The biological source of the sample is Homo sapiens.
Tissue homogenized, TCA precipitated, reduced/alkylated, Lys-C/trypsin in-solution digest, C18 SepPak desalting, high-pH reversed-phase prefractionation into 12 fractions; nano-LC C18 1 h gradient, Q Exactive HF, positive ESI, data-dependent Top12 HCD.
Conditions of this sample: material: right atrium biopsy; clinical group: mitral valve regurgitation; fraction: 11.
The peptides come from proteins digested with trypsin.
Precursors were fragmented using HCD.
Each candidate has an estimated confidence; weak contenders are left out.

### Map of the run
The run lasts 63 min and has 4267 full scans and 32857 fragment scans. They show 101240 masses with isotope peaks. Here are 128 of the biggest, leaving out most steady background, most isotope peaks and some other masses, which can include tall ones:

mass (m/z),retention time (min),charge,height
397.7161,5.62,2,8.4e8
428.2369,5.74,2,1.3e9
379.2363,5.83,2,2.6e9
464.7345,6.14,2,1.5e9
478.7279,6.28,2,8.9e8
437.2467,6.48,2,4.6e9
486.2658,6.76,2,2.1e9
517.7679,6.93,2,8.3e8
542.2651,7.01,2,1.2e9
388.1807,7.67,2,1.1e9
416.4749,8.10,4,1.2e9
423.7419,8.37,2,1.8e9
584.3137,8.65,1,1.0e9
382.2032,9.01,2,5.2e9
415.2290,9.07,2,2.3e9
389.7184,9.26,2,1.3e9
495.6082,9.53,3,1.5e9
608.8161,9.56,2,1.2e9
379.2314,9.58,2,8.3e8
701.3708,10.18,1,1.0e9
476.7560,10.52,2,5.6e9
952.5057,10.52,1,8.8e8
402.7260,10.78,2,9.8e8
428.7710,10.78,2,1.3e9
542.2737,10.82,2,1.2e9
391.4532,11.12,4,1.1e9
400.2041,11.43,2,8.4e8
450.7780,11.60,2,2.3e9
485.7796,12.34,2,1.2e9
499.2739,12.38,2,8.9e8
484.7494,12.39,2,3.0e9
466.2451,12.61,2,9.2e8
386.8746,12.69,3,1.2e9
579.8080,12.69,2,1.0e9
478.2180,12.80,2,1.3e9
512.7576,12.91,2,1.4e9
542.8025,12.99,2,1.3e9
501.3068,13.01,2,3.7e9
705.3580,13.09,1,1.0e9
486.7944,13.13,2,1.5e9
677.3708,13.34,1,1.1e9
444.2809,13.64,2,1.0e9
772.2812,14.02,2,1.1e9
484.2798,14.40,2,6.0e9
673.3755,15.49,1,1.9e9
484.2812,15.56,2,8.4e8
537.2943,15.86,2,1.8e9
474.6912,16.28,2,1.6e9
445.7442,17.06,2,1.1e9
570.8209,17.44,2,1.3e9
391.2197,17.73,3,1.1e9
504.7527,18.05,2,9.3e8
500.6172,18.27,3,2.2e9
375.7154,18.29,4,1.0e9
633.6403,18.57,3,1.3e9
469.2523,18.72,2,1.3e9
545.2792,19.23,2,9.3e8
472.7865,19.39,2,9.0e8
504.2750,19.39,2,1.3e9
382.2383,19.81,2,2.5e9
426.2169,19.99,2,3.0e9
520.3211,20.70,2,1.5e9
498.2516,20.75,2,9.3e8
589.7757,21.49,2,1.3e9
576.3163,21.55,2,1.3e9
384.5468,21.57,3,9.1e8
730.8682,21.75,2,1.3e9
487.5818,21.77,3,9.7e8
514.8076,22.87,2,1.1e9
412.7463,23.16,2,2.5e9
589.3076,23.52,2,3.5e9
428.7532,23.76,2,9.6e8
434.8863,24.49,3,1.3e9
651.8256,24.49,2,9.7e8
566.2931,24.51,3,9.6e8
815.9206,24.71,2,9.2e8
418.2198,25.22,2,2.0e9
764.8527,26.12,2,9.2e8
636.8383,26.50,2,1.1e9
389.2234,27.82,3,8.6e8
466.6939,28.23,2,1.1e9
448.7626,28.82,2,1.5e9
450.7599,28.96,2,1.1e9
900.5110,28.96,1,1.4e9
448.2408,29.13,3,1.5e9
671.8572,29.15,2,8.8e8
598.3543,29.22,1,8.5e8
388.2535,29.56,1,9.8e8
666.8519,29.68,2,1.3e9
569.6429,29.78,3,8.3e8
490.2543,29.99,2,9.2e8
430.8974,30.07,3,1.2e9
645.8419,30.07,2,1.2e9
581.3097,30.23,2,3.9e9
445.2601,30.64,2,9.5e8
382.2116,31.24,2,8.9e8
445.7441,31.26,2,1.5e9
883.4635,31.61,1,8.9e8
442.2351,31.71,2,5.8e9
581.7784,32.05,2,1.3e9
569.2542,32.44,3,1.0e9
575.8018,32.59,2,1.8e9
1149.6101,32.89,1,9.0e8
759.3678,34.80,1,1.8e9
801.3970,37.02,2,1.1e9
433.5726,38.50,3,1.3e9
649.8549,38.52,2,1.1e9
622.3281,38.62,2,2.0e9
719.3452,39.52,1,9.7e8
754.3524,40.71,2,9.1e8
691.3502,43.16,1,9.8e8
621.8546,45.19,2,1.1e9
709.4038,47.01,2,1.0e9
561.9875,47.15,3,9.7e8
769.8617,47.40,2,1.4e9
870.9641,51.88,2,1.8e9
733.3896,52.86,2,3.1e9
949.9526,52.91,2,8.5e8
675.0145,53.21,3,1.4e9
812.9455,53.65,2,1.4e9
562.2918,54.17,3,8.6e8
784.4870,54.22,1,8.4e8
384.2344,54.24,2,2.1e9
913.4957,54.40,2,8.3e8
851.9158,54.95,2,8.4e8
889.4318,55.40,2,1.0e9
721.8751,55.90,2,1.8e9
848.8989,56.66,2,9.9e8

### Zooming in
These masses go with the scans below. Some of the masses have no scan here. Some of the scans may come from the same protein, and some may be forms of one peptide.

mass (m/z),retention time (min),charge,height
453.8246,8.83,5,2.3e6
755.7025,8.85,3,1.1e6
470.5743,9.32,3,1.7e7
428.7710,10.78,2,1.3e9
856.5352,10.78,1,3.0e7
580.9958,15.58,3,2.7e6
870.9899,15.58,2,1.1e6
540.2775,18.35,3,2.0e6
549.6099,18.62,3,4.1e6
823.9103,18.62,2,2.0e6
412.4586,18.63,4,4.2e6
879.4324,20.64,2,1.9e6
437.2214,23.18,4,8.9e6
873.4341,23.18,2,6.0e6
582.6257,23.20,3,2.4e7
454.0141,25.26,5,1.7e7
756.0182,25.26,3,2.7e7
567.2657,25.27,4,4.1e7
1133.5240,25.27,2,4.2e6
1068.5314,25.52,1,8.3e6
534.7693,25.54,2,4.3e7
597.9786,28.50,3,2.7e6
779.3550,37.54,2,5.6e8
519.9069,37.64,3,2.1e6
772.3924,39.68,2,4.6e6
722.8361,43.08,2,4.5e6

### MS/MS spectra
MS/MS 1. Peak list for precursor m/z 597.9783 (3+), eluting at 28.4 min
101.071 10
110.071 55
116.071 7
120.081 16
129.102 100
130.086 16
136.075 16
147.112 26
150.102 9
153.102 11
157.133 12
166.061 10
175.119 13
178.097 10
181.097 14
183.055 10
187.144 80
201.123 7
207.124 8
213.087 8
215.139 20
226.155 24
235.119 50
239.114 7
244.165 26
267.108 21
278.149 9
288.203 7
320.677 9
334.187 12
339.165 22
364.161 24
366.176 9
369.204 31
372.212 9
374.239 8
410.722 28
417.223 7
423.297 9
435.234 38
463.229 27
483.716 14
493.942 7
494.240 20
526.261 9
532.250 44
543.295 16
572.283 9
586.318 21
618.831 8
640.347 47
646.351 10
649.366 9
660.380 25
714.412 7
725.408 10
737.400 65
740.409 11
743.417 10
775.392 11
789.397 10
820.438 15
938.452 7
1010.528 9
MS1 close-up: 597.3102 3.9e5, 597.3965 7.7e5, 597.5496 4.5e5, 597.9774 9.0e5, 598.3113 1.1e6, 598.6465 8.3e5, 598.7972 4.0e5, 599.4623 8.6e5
Matched peaks: imm H (110.071) | y1-H2O+ (129.102) | y1-NH3+ (130.086) | y1+ (147.112) | a2+ (187.144) | b2+ (215.139) | y2-H2O+ (226.155) | y2+ (244.165) | y6++ (320.677) | int PHV (334.187) | y7++ (369.204) | y8-H3PO4++ (410.722) | int PHVT (435.234) | int PPPMA (494.240) | y5+ (543.295) | y10++ (572.283) | y6+ (640.347) | b6+ (649.366) | int PHVTPK (660.380) | y7+ (737.400) | y14-H3PO4++ (740.409) | y14++ (789.397) | y8-H3PO4+ (820.438)
First choice: TLPHVTPKT(ph)PPPMAPK, probability 0.99

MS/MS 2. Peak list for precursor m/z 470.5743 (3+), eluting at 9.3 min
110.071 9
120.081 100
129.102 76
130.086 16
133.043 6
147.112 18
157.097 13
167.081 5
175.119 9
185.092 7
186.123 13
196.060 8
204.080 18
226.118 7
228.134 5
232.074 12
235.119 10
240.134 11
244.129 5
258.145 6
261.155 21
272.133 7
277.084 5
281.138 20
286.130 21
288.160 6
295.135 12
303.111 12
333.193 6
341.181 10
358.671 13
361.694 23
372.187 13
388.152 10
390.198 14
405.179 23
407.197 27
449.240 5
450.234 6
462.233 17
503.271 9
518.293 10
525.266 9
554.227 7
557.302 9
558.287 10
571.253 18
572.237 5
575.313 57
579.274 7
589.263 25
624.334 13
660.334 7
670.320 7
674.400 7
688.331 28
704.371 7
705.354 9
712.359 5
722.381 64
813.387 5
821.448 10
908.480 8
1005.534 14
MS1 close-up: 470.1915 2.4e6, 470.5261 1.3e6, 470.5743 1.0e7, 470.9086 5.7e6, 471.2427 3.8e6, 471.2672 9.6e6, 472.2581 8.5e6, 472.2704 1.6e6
Matched peaks: imm F (120.081) | y1-H2O+ (129.102) | y1-NH3+ (130.086) | y1+ (147.112) | int PS-CO (157.097) | int PS-H2O (167.081) | int PS (185.092) | int GK (186.123) | b2-H2O+ (240.134) | y2-NH3+ (244.129) | b2+ (258.145) | y2+ (261.155) | int EM(ox) (277.084) | b5-H2O++ (286.130) | y5++ (288.160) | b5++ (295.135) | int FGK (333.193) | b3-CH4SO+ (341.181) | y6++ (361.694) | y3-H2O+ (372.187) | b3-NH3+ (388.152) | y3+ (390.198) | b3+ (405.179) | p-CH4SO+++ (449.240) | int FGKE (462.233) | y9++ (503.271) | y4+ (518.293) | b5-CH4SO+ (525.266) | y5-H2O+ (557.302) | y5-NH3+ (558.287) | b5-H2O+ (571.253) | b5-NH3+ (572.237) | y5+ (575.313) | b5+ (589.263) | b6-CH4SO+ (624.334) | a6+ (660.334) | b6-H2O+ (670.320) | b6+ (688.331) | y6-H2O+ (704.371) | y6-NH3+ (705.354) | y6+ (722.381) | y7+ (821.448) | y8+ (908.480) | y9+ (1005.534)
First choice: KEM(ox)PSVFGKENK, probability 0.99

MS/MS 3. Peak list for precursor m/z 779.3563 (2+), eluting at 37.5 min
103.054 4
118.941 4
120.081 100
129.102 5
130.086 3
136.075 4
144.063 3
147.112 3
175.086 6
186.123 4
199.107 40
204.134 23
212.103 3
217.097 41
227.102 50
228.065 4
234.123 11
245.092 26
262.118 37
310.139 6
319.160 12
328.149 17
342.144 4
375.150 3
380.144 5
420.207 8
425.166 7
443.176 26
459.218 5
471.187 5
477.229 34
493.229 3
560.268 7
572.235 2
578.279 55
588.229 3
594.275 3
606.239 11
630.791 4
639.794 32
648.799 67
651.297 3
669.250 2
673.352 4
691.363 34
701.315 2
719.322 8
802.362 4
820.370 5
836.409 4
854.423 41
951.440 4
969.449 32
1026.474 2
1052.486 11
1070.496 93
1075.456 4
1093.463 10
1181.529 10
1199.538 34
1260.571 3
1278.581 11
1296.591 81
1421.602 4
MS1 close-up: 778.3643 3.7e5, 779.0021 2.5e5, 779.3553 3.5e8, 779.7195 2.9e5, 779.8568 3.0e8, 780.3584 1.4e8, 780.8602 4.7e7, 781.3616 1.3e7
Matched peaks: imm F (120.081) | y1-H2O+ (129.102) | y1-NH3+ (130.086) | imm Y (136.075) | y1+ (147.112) | y2-H2O+ (186.123) | int PE-CO (199.107) | y2+ (204.134) | int NP (212.103) | int PE (227.102) | a2+ (234.123) | b2-NH3+ (245.092) | b2+ (262.118) | int PET-H2O (310.139) | y3+ (319.160) | int PET (328.149) | b3-NH3+ (342.144) | int TGTD (375.150) | int TDY (380.144) | y4+ (420.207) | int PETD (443.176) | y5-H2O+ (459.218) | b4-NH3+ (471.187) | y5+ (477.229) | int TDYL (493.229) | y6-H2O+ (560.268) | b5-NH3+ (572.235) | y6+ (578.279) | int PETDY (606.239) | y12-H2O++ (639.794) | y12++ (648.799) | y7-H2O+ (673.352) | y7+ (691.363) | int PETDYL (719.322) | y8-H2O+ (836.409) | y8+ (854.423) | y9-H2O+ (951.440) | y9+ (969.449) | y10-H2O+ (1052.486) | y10+ (1070.496) | y11-H2O+ (1181.529) | y11+ (1199.538) | y12-H2O+ (1278.581) | y12+ (1296.591)
First choice: FNPETDYLTGTDGK, probability 0.99

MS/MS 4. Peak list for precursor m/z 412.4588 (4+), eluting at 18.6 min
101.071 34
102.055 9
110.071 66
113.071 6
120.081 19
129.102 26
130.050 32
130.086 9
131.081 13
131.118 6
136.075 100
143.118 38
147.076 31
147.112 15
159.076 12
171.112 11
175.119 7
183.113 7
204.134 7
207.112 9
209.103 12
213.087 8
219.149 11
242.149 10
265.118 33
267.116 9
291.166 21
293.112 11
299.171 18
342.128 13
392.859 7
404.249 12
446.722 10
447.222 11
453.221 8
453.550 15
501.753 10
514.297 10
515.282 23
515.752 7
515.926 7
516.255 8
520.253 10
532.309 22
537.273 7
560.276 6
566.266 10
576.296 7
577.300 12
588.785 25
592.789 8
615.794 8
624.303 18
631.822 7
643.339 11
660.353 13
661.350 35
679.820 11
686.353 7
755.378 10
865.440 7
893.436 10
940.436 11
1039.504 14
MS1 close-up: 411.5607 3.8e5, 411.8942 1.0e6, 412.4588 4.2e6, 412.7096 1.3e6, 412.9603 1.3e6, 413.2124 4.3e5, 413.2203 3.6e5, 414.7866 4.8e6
Matched peaks: imm Q (101.071) | imm H (110.071) | y1-NH3+ (130.050) | a2+ (131.081) | y1+ (147.076) | b2+ (159.076) | int GLQ (299.171) | y10+++ (392.859) | y14+++ (515.926) | y9++ (520.253) | y6+ (566.266) | y10++ (588.785) | y11-NH3++ (615.794) | y11++ (624.303) | y12-NH3++ (679.820) | y8+ (940.436) | y9+ (1039.504)
First choice: TGLQAHVW(diox)RPGAGHQ, probability 0.85

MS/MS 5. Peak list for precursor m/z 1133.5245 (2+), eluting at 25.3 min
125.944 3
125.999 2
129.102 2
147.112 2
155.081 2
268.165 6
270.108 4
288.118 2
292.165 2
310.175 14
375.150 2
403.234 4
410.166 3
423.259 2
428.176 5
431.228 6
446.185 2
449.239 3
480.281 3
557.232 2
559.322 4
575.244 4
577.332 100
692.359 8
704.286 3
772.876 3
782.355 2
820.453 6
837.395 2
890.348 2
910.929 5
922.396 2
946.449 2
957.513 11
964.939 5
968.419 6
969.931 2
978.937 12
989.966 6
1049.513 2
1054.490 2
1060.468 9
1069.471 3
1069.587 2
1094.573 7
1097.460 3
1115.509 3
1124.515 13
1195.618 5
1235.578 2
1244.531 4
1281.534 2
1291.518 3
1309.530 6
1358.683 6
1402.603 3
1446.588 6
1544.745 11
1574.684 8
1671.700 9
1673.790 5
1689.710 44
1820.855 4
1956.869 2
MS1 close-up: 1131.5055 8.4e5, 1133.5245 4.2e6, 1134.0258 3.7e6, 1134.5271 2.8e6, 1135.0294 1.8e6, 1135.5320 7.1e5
Matched peaks: y1-H2O+ (129.102) | y1+ (147.112) | int PG (155.081) | int PGI (268.165) | b3-H2O+ (270.108) | b3+ (288.118) | y2-H2O+ (292.165) | y2+ (310.175) | b4+ (375.150) | y3+ (423.259) | b5-H2O+ (428.176) | int PGIY (431.228) | b5+ (446.185) | y4+ (480.281) | b6-H2O+ (575.244) | y5+ (577.332) | y6+ (692.359) | b7-H2O+ (704.286) | y13++ (772.876) | y7+ (820.453) | y14++ (837.395) | b9-H2O+ (890.348) | y15++ (910.929) | b17++ (922.396) | y16++ (946.449) | y8+ (957.513) | b18-H2O++ (969.931) | b18++ (978.937) | y17++ (989.966) | y18++ (1054.490) | b19++ (1060.468) | y9+ (1094.573) | p-H2O++ (1124.515) | y10+ (1195.618) | a12+ (1281.534) | b12-H2O+ (1291.518) | b12+ (1309.530) | y11+ (1358.683) | b13+ (1446.588) | y13+ (1544.745) | b14+ (1574.684) | b15-H2O+ (1671.700) | y14+ (1673.790) | b15+ (1689.710) | y15+ (1820.855) | b18+ (1956.869)
First choice: GTESAFEGEYTHHKDPGIYK, probability 0.99

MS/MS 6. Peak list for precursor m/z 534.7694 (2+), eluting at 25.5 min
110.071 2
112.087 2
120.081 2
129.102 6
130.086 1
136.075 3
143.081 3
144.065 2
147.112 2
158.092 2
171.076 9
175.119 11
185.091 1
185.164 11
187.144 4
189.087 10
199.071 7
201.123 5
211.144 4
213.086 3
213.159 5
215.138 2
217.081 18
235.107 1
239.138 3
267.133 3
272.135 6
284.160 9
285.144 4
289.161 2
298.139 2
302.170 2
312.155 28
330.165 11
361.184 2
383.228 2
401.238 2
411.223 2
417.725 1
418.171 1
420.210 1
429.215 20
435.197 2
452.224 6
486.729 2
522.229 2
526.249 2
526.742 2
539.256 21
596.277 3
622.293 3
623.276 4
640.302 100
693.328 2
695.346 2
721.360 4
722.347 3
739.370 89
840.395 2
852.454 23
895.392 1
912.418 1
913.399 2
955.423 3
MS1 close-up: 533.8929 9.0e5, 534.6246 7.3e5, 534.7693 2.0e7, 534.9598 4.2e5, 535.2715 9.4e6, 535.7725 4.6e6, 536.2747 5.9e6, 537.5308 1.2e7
Matched peaks: imm R-NH3 (112.087) | imm Y (136.075) | y1-NH3+ (158.092) | y1+ (175.119) | int IV-CO (185.164) | int TI-CO (187.144) | a2+ (189.087) | b2-H2O+ (199.071) | int VT (201.123) | int IV (213.159) | int TI (215.138) | b2+ (217.081) | y2-NH3+ (272.135) | y2+ (289.161) | a3+ (302.170) | b3-H2O+ (312.155) | b3+ (330.165) | y6-H2O++ (361.184) | int IVTS (401.238) | b4-H2O+ (411.223) | y7-H2O++ (417.725) | y3-NH3+ (435.197) | y3+ (452.224) | y4-NH3+ (522.229) | p-NH3++ (526.249) | y4+ (539.256) | y5-H2O+ (622.293) | y5-NH3+ (623.276) | y5+ (640.302) | y6-H2O+ (721.360) | y6-NH3+ (722.347) | y6+ (739.370) | y7+ (852.454)
First choice: N(deam)TIVTSYNR, probability 0.98

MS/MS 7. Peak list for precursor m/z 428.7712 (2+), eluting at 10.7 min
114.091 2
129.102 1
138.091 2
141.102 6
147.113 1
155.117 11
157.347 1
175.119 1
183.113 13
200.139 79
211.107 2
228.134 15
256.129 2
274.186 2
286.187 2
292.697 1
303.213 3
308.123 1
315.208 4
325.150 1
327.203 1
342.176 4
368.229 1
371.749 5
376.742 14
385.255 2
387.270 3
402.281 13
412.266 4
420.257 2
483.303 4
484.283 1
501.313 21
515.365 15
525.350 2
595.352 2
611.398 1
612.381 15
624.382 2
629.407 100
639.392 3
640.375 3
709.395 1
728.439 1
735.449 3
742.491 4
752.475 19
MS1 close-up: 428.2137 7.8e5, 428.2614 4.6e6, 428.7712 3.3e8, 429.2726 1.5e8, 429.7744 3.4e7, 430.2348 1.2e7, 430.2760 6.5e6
Matched peaks: y1-H2O+ (129.102) | y1+ (147.113) | a2+ (200.139) | b2-NH3+ (211.107) | b2+ (228.134) | y2-NH3+ (286.187) | y2+ (303.213) | y5++ (315.208) | b3-NH3+ (325.150) | int NIV (327.203) | b3+ (342.176) | y6++ (371.749) | y3-NH3+ (385.255) | y3+ (402.281) | p-NH3++ (420.257) | int NIVR (483.303) | y4+ (515.365) | y5-NH3+ (612.381) | y5+ (629.407) | y6+ (742.491)
First choice: NINIVRK, probability 0.99

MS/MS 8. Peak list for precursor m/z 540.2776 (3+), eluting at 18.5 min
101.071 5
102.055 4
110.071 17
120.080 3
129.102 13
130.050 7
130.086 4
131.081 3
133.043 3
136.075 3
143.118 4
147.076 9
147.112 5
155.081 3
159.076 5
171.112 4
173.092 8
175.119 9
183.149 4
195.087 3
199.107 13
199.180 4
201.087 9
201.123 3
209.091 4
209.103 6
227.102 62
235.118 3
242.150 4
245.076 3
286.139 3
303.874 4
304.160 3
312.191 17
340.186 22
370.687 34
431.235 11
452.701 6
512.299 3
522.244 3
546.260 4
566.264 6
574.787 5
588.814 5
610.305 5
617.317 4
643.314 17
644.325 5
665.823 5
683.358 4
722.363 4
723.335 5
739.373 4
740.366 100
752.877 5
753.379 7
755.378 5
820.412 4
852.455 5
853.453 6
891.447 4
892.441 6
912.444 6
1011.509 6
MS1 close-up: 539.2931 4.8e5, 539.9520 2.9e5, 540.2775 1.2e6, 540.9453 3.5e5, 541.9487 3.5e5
Matched peaks: imm Q (101.071) | imm H (110.071) | y1-NH3+ (130.050) | a2+ (131.081) | y1+ (147.076) | b2+ (159.076) | y6+ (566.264) | y10++ (574.787) | y11++ (610.305) | y12-NH3++ (665.823) | y7+ (722.363) | y8+ (912.444) | y9+ (1011.509)
First choice: TGLQAHVW(kyn)RPGAGHQ, probability 0.40

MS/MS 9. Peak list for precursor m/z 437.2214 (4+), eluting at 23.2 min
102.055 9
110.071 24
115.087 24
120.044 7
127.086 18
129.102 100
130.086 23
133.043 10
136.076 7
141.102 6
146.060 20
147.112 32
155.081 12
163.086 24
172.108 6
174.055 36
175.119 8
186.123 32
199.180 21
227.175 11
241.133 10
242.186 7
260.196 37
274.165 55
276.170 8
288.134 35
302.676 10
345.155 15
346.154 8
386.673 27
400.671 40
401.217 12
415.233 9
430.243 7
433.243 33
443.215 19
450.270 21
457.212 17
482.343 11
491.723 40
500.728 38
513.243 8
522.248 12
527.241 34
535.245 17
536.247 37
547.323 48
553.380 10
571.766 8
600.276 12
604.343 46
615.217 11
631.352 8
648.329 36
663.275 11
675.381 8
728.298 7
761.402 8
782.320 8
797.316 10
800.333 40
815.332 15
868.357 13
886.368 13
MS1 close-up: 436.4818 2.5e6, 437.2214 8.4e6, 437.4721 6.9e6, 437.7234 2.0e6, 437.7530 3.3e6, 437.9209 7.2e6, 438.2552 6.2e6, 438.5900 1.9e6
Matched peaks: imm H (110.071) | int GP-CO (127.086) | y1-H2O+ (129.102) | y1-NH3+ (130.086) | imm C(cam) (133.043) | y1+ (147.112) | int GP (155.081) | b2+ (186.123) | y2-H2O+ (242.186) | y2+ (260.196) | y4++ (274.165) | int PW(kyn) (288.134) | y5++ (302.676) | int GPW(kyn) (345.155) | b3+ (346.154) | b7++ (400.671) | int PW(kyn)L (401.217) | y3-NH3+ (433.243) | y3+ (450.270) | b8++ (457.212) | b9-H2O++ (491.723) | b9++ (500.728) | b10-H2O++ (527.241) | b10++ (536.247) | y4+ (547.323) | b11++ (571.766) | b12++ (600.276) | y5+ (604.343) | b6+ (663.275) | y6+ (675.381) | b7-H2O+ (782.320) | b7+ (800.333)
First choice: GKC(cam)TTDHISAAGPW(kyn)LK, probability 0.90

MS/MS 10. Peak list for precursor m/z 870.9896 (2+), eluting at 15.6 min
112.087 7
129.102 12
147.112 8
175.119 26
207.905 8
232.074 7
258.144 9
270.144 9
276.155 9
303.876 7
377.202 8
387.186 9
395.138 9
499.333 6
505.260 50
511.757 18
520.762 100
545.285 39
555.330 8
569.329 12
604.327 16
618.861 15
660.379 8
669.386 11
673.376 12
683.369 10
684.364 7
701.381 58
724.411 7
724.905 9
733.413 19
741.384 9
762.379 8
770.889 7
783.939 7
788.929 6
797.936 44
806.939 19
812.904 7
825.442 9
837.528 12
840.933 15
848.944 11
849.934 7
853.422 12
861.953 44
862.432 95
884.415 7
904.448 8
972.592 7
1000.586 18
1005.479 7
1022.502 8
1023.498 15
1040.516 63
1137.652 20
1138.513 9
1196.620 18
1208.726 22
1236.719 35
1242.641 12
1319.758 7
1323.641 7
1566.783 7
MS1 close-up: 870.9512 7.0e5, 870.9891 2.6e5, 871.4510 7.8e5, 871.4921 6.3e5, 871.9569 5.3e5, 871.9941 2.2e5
Matched peaks: imm R-NH3 (112.087) | y1-H2O+ (129.102) | y1+ (147.112) | y2-H2O+ (258.144) | y2+ (276.155) | y3-NH3+ (387.186) | b4+ (499.333) | y4+ (505.260) | b9++ (569.329) | y5+ (604.327) | b10++ (618.861) | b11-H2O++ (660.379) | b11++ (669.386) | b12-H2O++ (724.411) | b12-NH3++ (724.905) | b12++ (733.413) | y6+ (741.384) | b13-H2O++ (788.929) | b13++ (797.936) | y13++ (806.939) | b7+ (837.528) | y7+ (904.448) | a8+ (972.592) | b8+ (1000.586) | b9+ (1137.652) | a10+ (1208.726) | b10+ (1236.719) | y10+ (1242.641) | b11-H2O+ (1319.758)
First choice: KRLTPLQYHVTQEK, probability 0.99

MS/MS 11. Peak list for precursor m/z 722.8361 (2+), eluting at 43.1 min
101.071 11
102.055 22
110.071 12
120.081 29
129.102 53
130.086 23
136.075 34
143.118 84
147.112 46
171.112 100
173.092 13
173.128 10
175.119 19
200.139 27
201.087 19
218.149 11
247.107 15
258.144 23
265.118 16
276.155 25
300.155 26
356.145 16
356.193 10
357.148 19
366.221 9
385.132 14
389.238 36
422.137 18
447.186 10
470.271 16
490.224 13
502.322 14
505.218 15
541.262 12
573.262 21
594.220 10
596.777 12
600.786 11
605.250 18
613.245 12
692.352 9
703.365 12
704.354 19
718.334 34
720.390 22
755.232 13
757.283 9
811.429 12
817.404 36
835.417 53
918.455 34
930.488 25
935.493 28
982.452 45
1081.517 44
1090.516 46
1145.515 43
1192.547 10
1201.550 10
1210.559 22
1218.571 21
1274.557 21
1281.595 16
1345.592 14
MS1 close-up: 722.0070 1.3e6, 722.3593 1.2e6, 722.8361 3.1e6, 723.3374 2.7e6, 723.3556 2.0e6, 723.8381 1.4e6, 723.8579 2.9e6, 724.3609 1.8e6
Matched peaks: imm E (102.055) | y1-H2O+ (129.102) | y1-NH3+ (130.086) | imm Y (136.075) | a2+ (143.118) | y1+ (147.112) | b2+ (171.112) | int AE-CO (173.092) | int AE (201.087) | y2-H2O+ (258.144) | y2+ (276.155) | b3+ (300.155) | y3+ (389.238) | int DW(diox)I (447.186) | y4+ (502.322) | y8-CH4SO++ (541.262) | y8++ (573.262) | int M(ox)DW(diox)I (594.220) | y5-NH3+ (703.365) | y5+ (720.390) | y6-H2O+ (817.404) | y6+ (835.417) | y7-CH4SO+ (918.455) | y7+ (982.452) | y8-CH4SO+ (1081.517) | y8+ (1145.515) | y9-CH4SO+ (1210.559) | y9+ (1274.557) | y10-CH4SO+ (1281.595) | y10+ (1345.592)
First choice: VAEYM(ox)DW(diox)ILEK, probability 0.90

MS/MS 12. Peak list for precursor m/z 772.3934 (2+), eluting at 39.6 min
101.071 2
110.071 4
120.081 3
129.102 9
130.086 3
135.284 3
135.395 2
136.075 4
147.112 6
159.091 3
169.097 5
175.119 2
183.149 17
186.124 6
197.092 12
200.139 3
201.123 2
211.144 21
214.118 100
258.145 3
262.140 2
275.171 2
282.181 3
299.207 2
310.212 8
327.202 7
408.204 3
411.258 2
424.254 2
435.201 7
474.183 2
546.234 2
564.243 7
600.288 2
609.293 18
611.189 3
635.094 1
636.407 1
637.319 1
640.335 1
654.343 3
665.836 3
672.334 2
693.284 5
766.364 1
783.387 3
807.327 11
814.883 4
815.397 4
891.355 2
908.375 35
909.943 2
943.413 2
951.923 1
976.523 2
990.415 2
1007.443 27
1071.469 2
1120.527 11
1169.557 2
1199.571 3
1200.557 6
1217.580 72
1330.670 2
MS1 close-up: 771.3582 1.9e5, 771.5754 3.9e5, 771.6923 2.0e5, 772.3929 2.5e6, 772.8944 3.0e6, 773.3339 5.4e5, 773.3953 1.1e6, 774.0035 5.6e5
Matched peaks: imm Q (101.071) | y1-H2O+ (129.102) | y1-NH3+ (130.086) | y1+ (147.112) | int IP-CO (183.149) | a2+ (186.124) | b2-NH3+ (197.092) | int VT (201.123) | int IP (211.144) | b2+ (214.118) | y2-NH3+ (258.145) | y2+ (275.171) | a3+ (299.207) | int PLV (310.212) | b3+ (327.202) | int PLVT (411.258) | b4+ (424.254) | y3+ (435.201) | int TNEE (474.183) | y4-H2O+ (546.234) | y4+ (564.243) | y10-H2O++ (600.288) | y10++ (609.293) | b6+ (636.407) | int PLVTNE (654.343) | y11++ (665.836) | y5+ (693.284) | y6+ (807.327) | y7-NH3+ (891.355) | y7+ (908.375) | y8-NH3+ (990.415) | y8+ (1007.443) | y9+ (1120.527) | y10-H2O+ (1199.571) | y10-NH3+ (1200.557) | y10+ (1217.580) | y11+ (1330.670)
First choice: VNIPLVTNEEC(cam)QK, probability 0.99

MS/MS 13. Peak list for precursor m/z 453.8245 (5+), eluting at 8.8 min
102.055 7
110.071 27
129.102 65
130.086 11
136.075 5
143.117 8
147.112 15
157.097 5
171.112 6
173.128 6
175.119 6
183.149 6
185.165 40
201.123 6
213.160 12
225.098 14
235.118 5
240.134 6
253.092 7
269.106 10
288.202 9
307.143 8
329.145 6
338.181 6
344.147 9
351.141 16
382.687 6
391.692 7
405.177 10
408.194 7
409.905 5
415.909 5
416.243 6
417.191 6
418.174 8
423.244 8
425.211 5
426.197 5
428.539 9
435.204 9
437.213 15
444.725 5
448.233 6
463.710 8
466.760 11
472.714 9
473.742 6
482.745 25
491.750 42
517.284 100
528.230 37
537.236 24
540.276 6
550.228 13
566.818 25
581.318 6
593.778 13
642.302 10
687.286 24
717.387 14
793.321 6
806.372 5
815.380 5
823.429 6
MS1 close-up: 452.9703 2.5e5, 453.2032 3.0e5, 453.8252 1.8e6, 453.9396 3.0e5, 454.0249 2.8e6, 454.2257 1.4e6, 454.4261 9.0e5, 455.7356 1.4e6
Matched peaks: imm E (102.055) | imm H (110.071) | y1-H2O+ (129.102) | y1-NH3+ (130.086) | y1+ (147.112) | a2+ (173.128) | b2+ (201.123) | int SH (225.098) | int HD (253.092) | y2+ (307.143) | int PSGS (329.145) | b3+ (338.181) | y5++ (344.147) | y6++ (408.194) | y3-H2O+ (417.191) | y3-NH3+ (418.174) | b4+ (425.211) | int PSGSP (426.197) | y10+++ (428.539) | y3+ (435.204) | b9++ (448.233) | y7-H2O++ (463.710) | y7++ (472.714) | b10-H2O++ (482.745) | b10++ (491.750) | y8-H2O++ (528.230) | y8++ (537.236) | b11++ (540.276) | y4+ (550.228) | y9++ (593.778) | y10++ (642.302) | y5+ (687.286) | y14++ (806.372) | y6+ (815.380)
First choice: LSHSTKPSGSPLEEKHDQC(cam)K, probability 0.99

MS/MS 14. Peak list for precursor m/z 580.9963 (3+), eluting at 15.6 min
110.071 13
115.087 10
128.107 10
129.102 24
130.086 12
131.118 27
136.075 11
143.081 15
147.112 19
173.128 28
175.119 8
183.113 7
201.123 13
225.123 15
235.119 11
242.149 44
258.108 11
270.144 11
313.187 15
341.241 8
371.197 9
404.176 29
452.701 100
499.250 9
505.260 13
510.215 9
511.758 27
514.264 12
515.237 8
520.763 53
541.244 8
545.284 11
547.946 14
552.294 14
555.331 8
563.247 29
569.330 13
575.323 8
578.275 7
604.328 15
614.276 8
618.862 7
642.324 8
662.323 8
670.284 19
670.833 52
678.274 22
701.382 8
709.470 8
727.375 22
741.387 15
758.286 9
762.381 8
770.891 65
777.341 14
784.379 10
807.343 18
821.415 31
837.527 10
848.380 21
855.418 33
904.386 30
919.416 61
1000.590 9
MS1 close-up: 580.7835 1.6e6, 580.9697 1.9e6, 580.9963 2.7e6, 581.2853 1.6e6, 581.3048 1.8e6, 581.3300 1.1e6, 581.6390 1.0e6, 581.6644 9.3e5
The same neutral mass as scan 10, in a different charge state and at about the same time. Recurring here: scan 10's b7+, b8+, b9++, b10++, y1+, y4+, y5+ and y6+.
Matched peaks: imm H (110.071) | y1-H2O+ (129.102) | y1-NH3+ (130.086) | imm Y (136.075) | y1+ (147.112) | y6++ (371.197) | y4+ (505.260) | b9++ (569.330) | p-NH3+++ (575.323) | y5+ (604.328) | b10++ (618.862) | b6+ (709.470) | y6+ (741.387) | b7+ (837.527) | b8+ (1000.590)
First choice: KRLTPLQYHVTQEK, probability 0.90
Looks chimeric with: LQAAVDGPM(ox)DK, 2+, precursor 580.78. Ions: b2+ (242.149) | b3+ (313.187) | y5+ (563.247) | y6+ (678.274) | y7+ (777.341) | y8+ (848.380) | y9+ (919.416)

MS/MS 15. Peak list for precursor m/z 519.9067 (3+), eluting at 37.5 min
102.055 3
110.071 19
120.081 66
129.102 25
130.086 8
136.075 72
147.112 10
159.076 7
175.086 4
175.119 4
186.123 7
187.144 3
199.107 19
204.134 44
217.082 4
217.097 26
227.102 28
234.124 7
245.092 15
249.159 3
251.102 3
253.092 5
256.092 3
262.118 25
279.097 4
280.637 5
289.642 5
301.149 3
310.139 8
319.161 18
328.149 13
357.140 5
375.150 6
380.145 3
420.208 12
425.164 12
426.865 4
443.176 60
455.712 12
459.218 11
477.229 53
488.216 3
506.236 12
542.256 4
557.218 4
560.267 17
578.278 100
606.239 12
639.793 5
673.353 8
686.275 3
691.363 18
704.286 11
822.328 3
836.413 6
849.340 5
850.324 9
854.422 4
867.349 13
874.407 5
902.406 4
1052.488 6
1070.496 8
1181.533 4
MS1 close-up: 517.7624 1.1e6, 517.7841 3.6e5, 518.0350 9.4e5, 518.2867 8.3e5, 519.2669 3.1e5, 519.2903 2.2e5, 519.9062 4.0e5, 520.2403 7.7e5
The same neutral mass as scan 3, at another charge and at about the same time. Recurring here: that scan's y2+, y3+, y4+, y5+, y6+, y7+, y8+ and y10+.
Matched peaks: imm E (102.055) | imm F (120.081) | y1-H2O+ (129.102) | y1-NH3+ (130.086) | imm Y (136.075) | y1+ (147.112) | int TG (159.076) | y2-H2O+ (186.123) | int PE-CO (199.107) | y2+ (204.134) | int TD (217.082) | int PE (227.102) | a2+ (234.124) | b2-NH3+ (245.092) | int DY-CO (251.102) | b2+ (262.118) | int DY (279.097) | y6-H2O++ (280.637) | y6++ (289.642) | y3-H2O+ (301.149) | int PET-H2O (310.139) | y3+ (319.161) | int PET (328.149) | int TGTD (375.150) | int TDY (380.145) | y4+ (420.208) | int PETD (443.176) | y5-H2O+ (459.218) | y5+ (477.229) | b4+ (488.216) | y6-H2O+ (560.267) | y6+ (578.278) | int PETDY (606.239) | y12-H2O++ (639.793) | y7-H2O+ (673.353) | b6-H2O+ (686.275) | y7+ (691.363) | b6+ (704.286) | y8-H2O+ (836.413) | b7-H2O+ (849.340) | b7-NH3+ (850.324) | y8+ (854.422) | b7+ (867.349) | y10-H2O+ (1052.488) | y10+ (1070.496) | y11-H2O+ (1181.533)
First choice: FNPETDYLTGTDGK, probability 0.99

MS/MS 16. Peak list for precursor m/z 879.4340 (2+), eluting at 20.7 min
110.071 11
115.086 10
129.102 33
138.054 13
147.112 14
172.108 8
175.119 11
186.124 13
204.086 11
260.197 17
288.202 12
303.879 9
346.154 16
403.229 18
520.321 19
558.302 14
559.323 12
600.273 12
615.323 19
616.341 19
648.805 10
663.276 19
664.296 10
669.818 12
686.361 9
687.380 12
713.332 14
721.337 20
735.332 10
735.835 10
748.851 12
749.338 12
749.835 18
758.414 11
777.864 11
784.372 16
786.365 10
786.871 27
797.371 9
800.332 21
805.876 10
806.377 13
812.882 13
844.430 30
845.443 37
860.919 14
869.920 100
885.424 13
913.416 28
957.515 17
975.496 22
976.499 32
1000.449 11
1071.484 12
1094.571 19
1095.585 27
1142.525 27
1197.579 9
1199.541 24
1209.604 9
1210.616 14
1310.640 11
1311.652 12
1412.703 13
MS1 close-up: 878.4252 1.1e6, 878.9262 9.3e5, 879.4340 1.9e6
Compared with scan 9, this peptide measures about 12.00 Da heavier. The peaks in common include scan 9's b2+, b3+, b6+, b7+, b12++, y1+ and y2+. Moved by the same mass: that scan's y4+ to 559.323, y5+ to 616.341, y6+ to 687.380.
Matched peaks: imm H (110.071) | y1-H2O+ (129.102) | y1+ (147.112) | b2+ (186.124) | y2+ (260.197) | b3+ (346.154) | y4+ (559.323) | b12++ (600.273) | y5+ (616.341) | b13++ (648.805) | b6+ (663.276) | y6+ (687.380) | b14++ (749.835) | y7+ (758.414) | y14-H2O++ (777.864) | y14++ (786.871) | b15-H2O++ (797.371) | b7+ (800.332) | b15++ (806.377) | y8+ (845.443) | a8+ (885.424) | b8+ (913.416) | b9+ (1000.449) | b10+ (1071.484) | y10+ (1095.585) | b11+ (1142.525) | b12+ (1199.541) | y11+ (1210.616) | y12+ (1311.652) | y13+ (1412.703)
First choice: GKC(cam)TTDHISAAGPW(ox)LK, probability 0.90

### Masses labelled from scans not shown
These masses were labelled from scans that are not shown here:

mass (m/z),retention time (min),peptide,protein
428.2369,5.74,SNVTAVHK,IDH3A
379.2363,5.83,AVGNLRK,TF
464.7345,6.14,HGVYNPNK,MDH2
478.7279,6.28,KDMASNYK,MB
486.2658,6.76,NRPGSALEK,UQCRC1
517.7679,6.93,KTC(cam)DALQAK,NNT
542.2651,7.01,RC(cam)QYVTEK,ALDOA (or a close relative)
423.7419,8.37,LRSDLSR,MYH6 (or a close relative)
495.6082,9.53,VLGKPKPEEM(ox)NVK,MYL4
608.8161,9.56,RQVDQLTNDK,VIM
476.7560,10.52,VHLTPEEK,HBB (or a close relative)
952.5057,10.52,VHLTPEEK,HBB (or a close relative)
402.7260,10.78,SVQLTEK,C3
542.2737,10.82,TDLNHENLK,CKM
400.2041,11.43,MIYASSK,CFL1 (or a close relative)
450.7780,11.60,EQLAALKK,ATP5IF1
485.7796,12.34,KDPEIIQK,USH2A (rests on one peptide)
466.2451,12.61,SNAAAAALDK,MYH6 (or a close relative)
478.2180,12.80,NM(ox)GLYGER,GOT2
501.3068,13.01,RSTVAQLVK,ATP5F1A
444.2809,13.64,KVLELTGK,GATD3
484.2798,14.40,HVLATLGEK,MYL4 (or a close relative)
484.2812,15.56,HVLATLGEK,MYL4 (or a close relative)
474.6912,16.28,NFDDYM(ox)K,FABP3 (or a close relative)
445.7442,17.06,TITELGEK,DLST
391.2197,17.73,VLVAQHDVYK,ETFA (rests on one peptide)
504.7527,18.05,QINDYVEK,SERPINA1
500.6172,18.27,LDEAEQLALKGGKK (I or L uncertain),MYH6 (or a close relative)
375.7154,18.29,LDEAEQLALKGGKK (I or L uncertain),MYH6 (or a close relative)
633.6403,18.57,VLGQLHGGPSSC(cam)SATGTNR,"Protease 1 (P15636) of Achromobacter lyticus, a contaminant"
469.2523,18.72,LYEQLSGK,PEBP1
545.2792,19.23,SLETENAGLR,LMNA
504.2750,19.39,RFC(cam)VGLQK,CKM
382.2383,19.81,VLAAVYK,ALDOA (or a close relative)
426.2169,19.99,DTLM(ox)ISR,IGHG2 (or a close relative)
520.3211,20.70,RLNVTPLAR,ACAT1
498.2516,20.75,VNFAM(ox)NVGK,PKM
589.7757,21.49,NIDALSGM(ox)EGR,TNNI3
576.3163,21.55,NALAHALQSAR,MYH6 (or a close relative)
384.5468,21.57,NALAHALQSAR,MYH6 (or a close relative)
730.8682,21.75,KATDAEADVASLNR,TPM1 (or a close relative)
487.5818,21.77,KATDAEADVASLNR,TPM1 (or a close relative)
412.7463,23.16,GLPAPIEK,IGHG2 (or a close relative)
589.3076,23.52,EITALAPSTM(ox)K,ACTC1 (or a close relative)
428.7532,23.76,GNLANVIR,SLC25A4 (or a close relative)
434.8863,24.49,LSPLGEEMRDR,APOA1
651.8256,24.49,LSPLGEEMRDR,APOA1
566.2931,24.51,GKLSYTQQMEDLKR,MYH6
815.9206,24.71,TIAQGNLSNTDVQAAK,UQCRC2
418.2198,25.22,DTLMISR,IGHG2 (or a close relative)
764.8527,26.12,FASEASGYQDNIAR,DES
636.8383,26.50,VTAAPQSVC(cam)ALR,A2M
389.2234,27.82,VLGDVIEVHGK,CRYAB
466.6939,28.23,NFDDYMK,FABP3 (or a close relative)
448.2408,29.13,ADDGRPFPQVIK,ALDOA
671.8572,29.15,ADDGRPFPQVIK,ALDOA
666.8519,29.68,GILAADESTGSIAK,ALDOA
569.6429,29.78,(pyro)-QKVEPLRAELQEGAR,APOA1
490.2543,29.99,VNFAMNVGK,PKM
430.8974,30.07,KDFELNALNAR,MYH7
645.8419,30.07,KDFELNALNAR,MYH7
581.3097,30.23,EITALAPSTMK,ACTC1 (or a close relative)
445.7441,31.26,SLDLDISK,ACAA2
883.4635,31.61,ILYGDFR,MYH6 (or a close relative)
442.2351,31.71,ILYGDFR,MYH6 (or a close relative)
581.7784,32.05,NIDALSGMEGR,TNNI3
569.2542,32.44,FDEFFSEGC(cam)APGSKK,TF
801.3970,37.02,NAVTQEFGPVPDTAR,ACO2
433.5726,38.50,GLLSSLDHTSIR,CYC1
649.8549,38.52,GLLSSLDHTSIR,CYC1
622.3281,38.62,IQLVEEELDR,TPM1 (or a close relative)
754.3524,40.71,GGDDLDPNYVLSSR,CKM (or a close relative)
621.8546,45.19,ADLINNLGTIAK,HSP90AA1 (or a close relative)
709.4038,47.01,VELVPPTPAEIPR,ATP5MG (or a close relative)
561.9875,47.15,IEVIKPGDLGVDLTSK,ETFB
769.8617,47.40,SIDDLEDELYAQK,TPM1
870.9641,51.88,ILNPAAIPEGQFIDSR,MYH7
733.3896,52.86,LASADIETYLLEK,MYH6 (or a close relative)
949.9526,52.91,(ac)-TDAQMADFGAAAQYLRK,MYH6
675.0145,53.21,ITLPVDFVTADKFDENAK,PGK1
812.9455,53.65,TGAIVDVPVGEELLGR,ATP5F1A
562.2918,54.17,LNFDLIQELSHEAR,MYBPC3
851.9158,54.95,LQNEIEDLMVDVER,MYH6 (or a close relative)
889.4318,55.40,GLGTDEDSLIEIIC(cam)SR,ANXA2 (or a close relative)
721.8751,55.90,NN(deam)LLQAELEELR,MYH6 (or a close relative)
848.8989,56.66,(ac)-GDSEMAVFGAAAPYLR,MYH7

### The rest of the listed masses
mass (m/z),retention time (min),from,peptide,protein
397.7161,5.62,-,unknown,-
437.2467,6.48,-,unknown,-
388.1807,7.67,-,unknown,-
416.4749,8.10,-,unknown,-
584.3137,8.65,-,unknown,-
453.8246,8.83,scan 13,LSHSTKPSGSPLEEKHDQC(cam)K,MATN2
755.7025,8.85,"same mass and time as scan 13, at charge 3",LSHSTKPSGSPLEEKHDQC(cam)K,MATN2
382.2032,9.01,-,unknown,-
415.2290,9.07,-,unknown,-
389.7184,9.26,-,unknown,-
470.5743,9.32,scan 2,KEM(ox)PSVFGKENK,EHD2 (or a close relative)
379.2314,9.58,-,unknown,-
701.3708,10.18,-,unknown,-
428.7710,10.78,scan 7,NINIVRK,ACO2
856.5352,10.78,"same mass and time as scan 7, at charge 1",NINIVRK,ACO2
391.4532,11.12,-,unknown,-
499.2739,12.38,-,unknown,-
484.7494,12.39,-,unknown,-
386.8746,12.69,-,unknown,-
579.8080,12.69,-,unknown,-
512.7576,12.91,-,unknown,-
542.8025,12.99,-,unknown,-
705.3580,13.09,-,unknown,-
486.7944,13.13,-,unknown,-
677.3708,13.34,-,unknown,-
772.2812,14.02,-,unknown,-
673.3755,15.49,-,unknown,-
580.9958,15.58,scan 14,KRLTPLQYHVTQEK,MSRB3
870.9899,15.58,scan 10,KRLTPLQYHVTQEK,MSRB3
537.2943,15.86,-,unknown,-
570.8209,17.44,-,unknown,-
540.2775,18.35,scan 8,TGLQAHVW(kyn)RPGAGHQ (only a guess),"SYNPO2L, if the peptide is right"
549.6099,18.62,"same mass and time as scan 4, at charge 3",TGLQAHVW(diox)RPGAGHQ,SYNPO2L
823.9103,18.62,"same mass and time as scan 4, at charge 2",TGLQAHVW(diox)RPGAGHQ,SYNPO2L
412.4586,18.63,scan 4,TGLQAHVW(diox)RPGAGHQ,SYNPO2L
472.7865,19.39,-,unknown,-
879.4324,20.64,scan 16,GKC(cam)TTDHISAAGPW(ox)LK,ACO2
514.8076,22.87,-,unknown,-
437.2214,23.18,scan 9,GKC(cam)TTDHISAAGPW(kyn)LK,ACO2
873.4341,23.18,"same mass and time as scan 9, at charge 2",GKC(cam)TTDHISAAGPW(kyn)LK,ACO2
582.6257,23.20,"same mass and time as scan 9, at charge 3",GKC(cam)TTDHISAAGPW(kyn)LK,ACO2
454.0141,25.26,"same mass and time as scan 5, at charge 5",GTESAFEGEYTHHKDPGIYK,MSRB3
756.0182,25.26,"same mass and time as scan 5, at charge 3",GTESAFEGEYTHHKDPGIYK,MSRB3
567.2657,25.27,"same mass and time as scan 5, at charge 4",GTESAFEGEYTHHKDPGIYK,MSRB3
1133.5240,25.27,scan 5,GTESAFEGEYTHHKDPGIYK,MSRB3
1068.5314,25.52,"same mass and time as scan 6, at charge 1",N(deam)TIVTSYNR,ACO2
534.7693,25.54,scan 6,N(deam)TIVTSYNR,ACO2
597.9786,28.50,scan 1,TLPHVTPKT(ph)PPPMAPK,SYNPO2L
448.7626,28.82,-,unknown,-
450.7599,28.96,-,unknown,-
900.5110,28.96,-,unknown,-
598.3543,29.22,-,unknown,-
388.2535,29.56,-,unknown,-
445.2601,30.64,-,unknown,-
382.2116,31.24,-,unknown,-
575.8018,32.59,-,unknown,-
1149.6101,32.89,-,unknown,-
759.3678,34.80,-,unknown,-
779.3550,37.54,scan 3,FNPETDYLTGTDGK,ACO2
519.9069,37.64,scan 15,FNPETDYLTGTDGK,ACO2
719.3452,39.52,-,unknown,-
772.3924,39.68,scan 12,VNIPLVTNEEC(cam)QK,KLKB1
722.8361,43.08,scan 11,VAEYM(ox)DW(diox)ILEK,KLKB1
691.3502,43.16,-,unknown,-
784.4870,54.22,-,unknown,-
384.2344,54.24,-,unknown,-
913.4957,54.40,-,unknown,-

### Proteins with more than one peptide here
- Scans 1 and 4: 2 peptides of Synaptopodin 2-like protein (SYNPO2L, Q9H987). These scans cover residues 697-712 and 963-977 of its 977 residues. Scan 8 may belong here too.
- Scans 3, 6, 7, 9, 15 and 16: 4 peptides of Aconitate hydratase, mitochondrial (ACO2, Q99798). These scans cover residues 51-57, 466-474, 507-520 and 590-605 of its 780 residues.
- Scans 5, 10 and 14: 2 peptides of Methionine-R-sulfoxide reductase B3 (MSRB3, Q8IXL7). These scans cover residues 52-85 of its 192 residues.
- Scans 11 and 12: 2 peptides of Plasma kallikrein (KLKB1, P03952). These scans cover residues 538-550 and 614-624 of its 638 residues.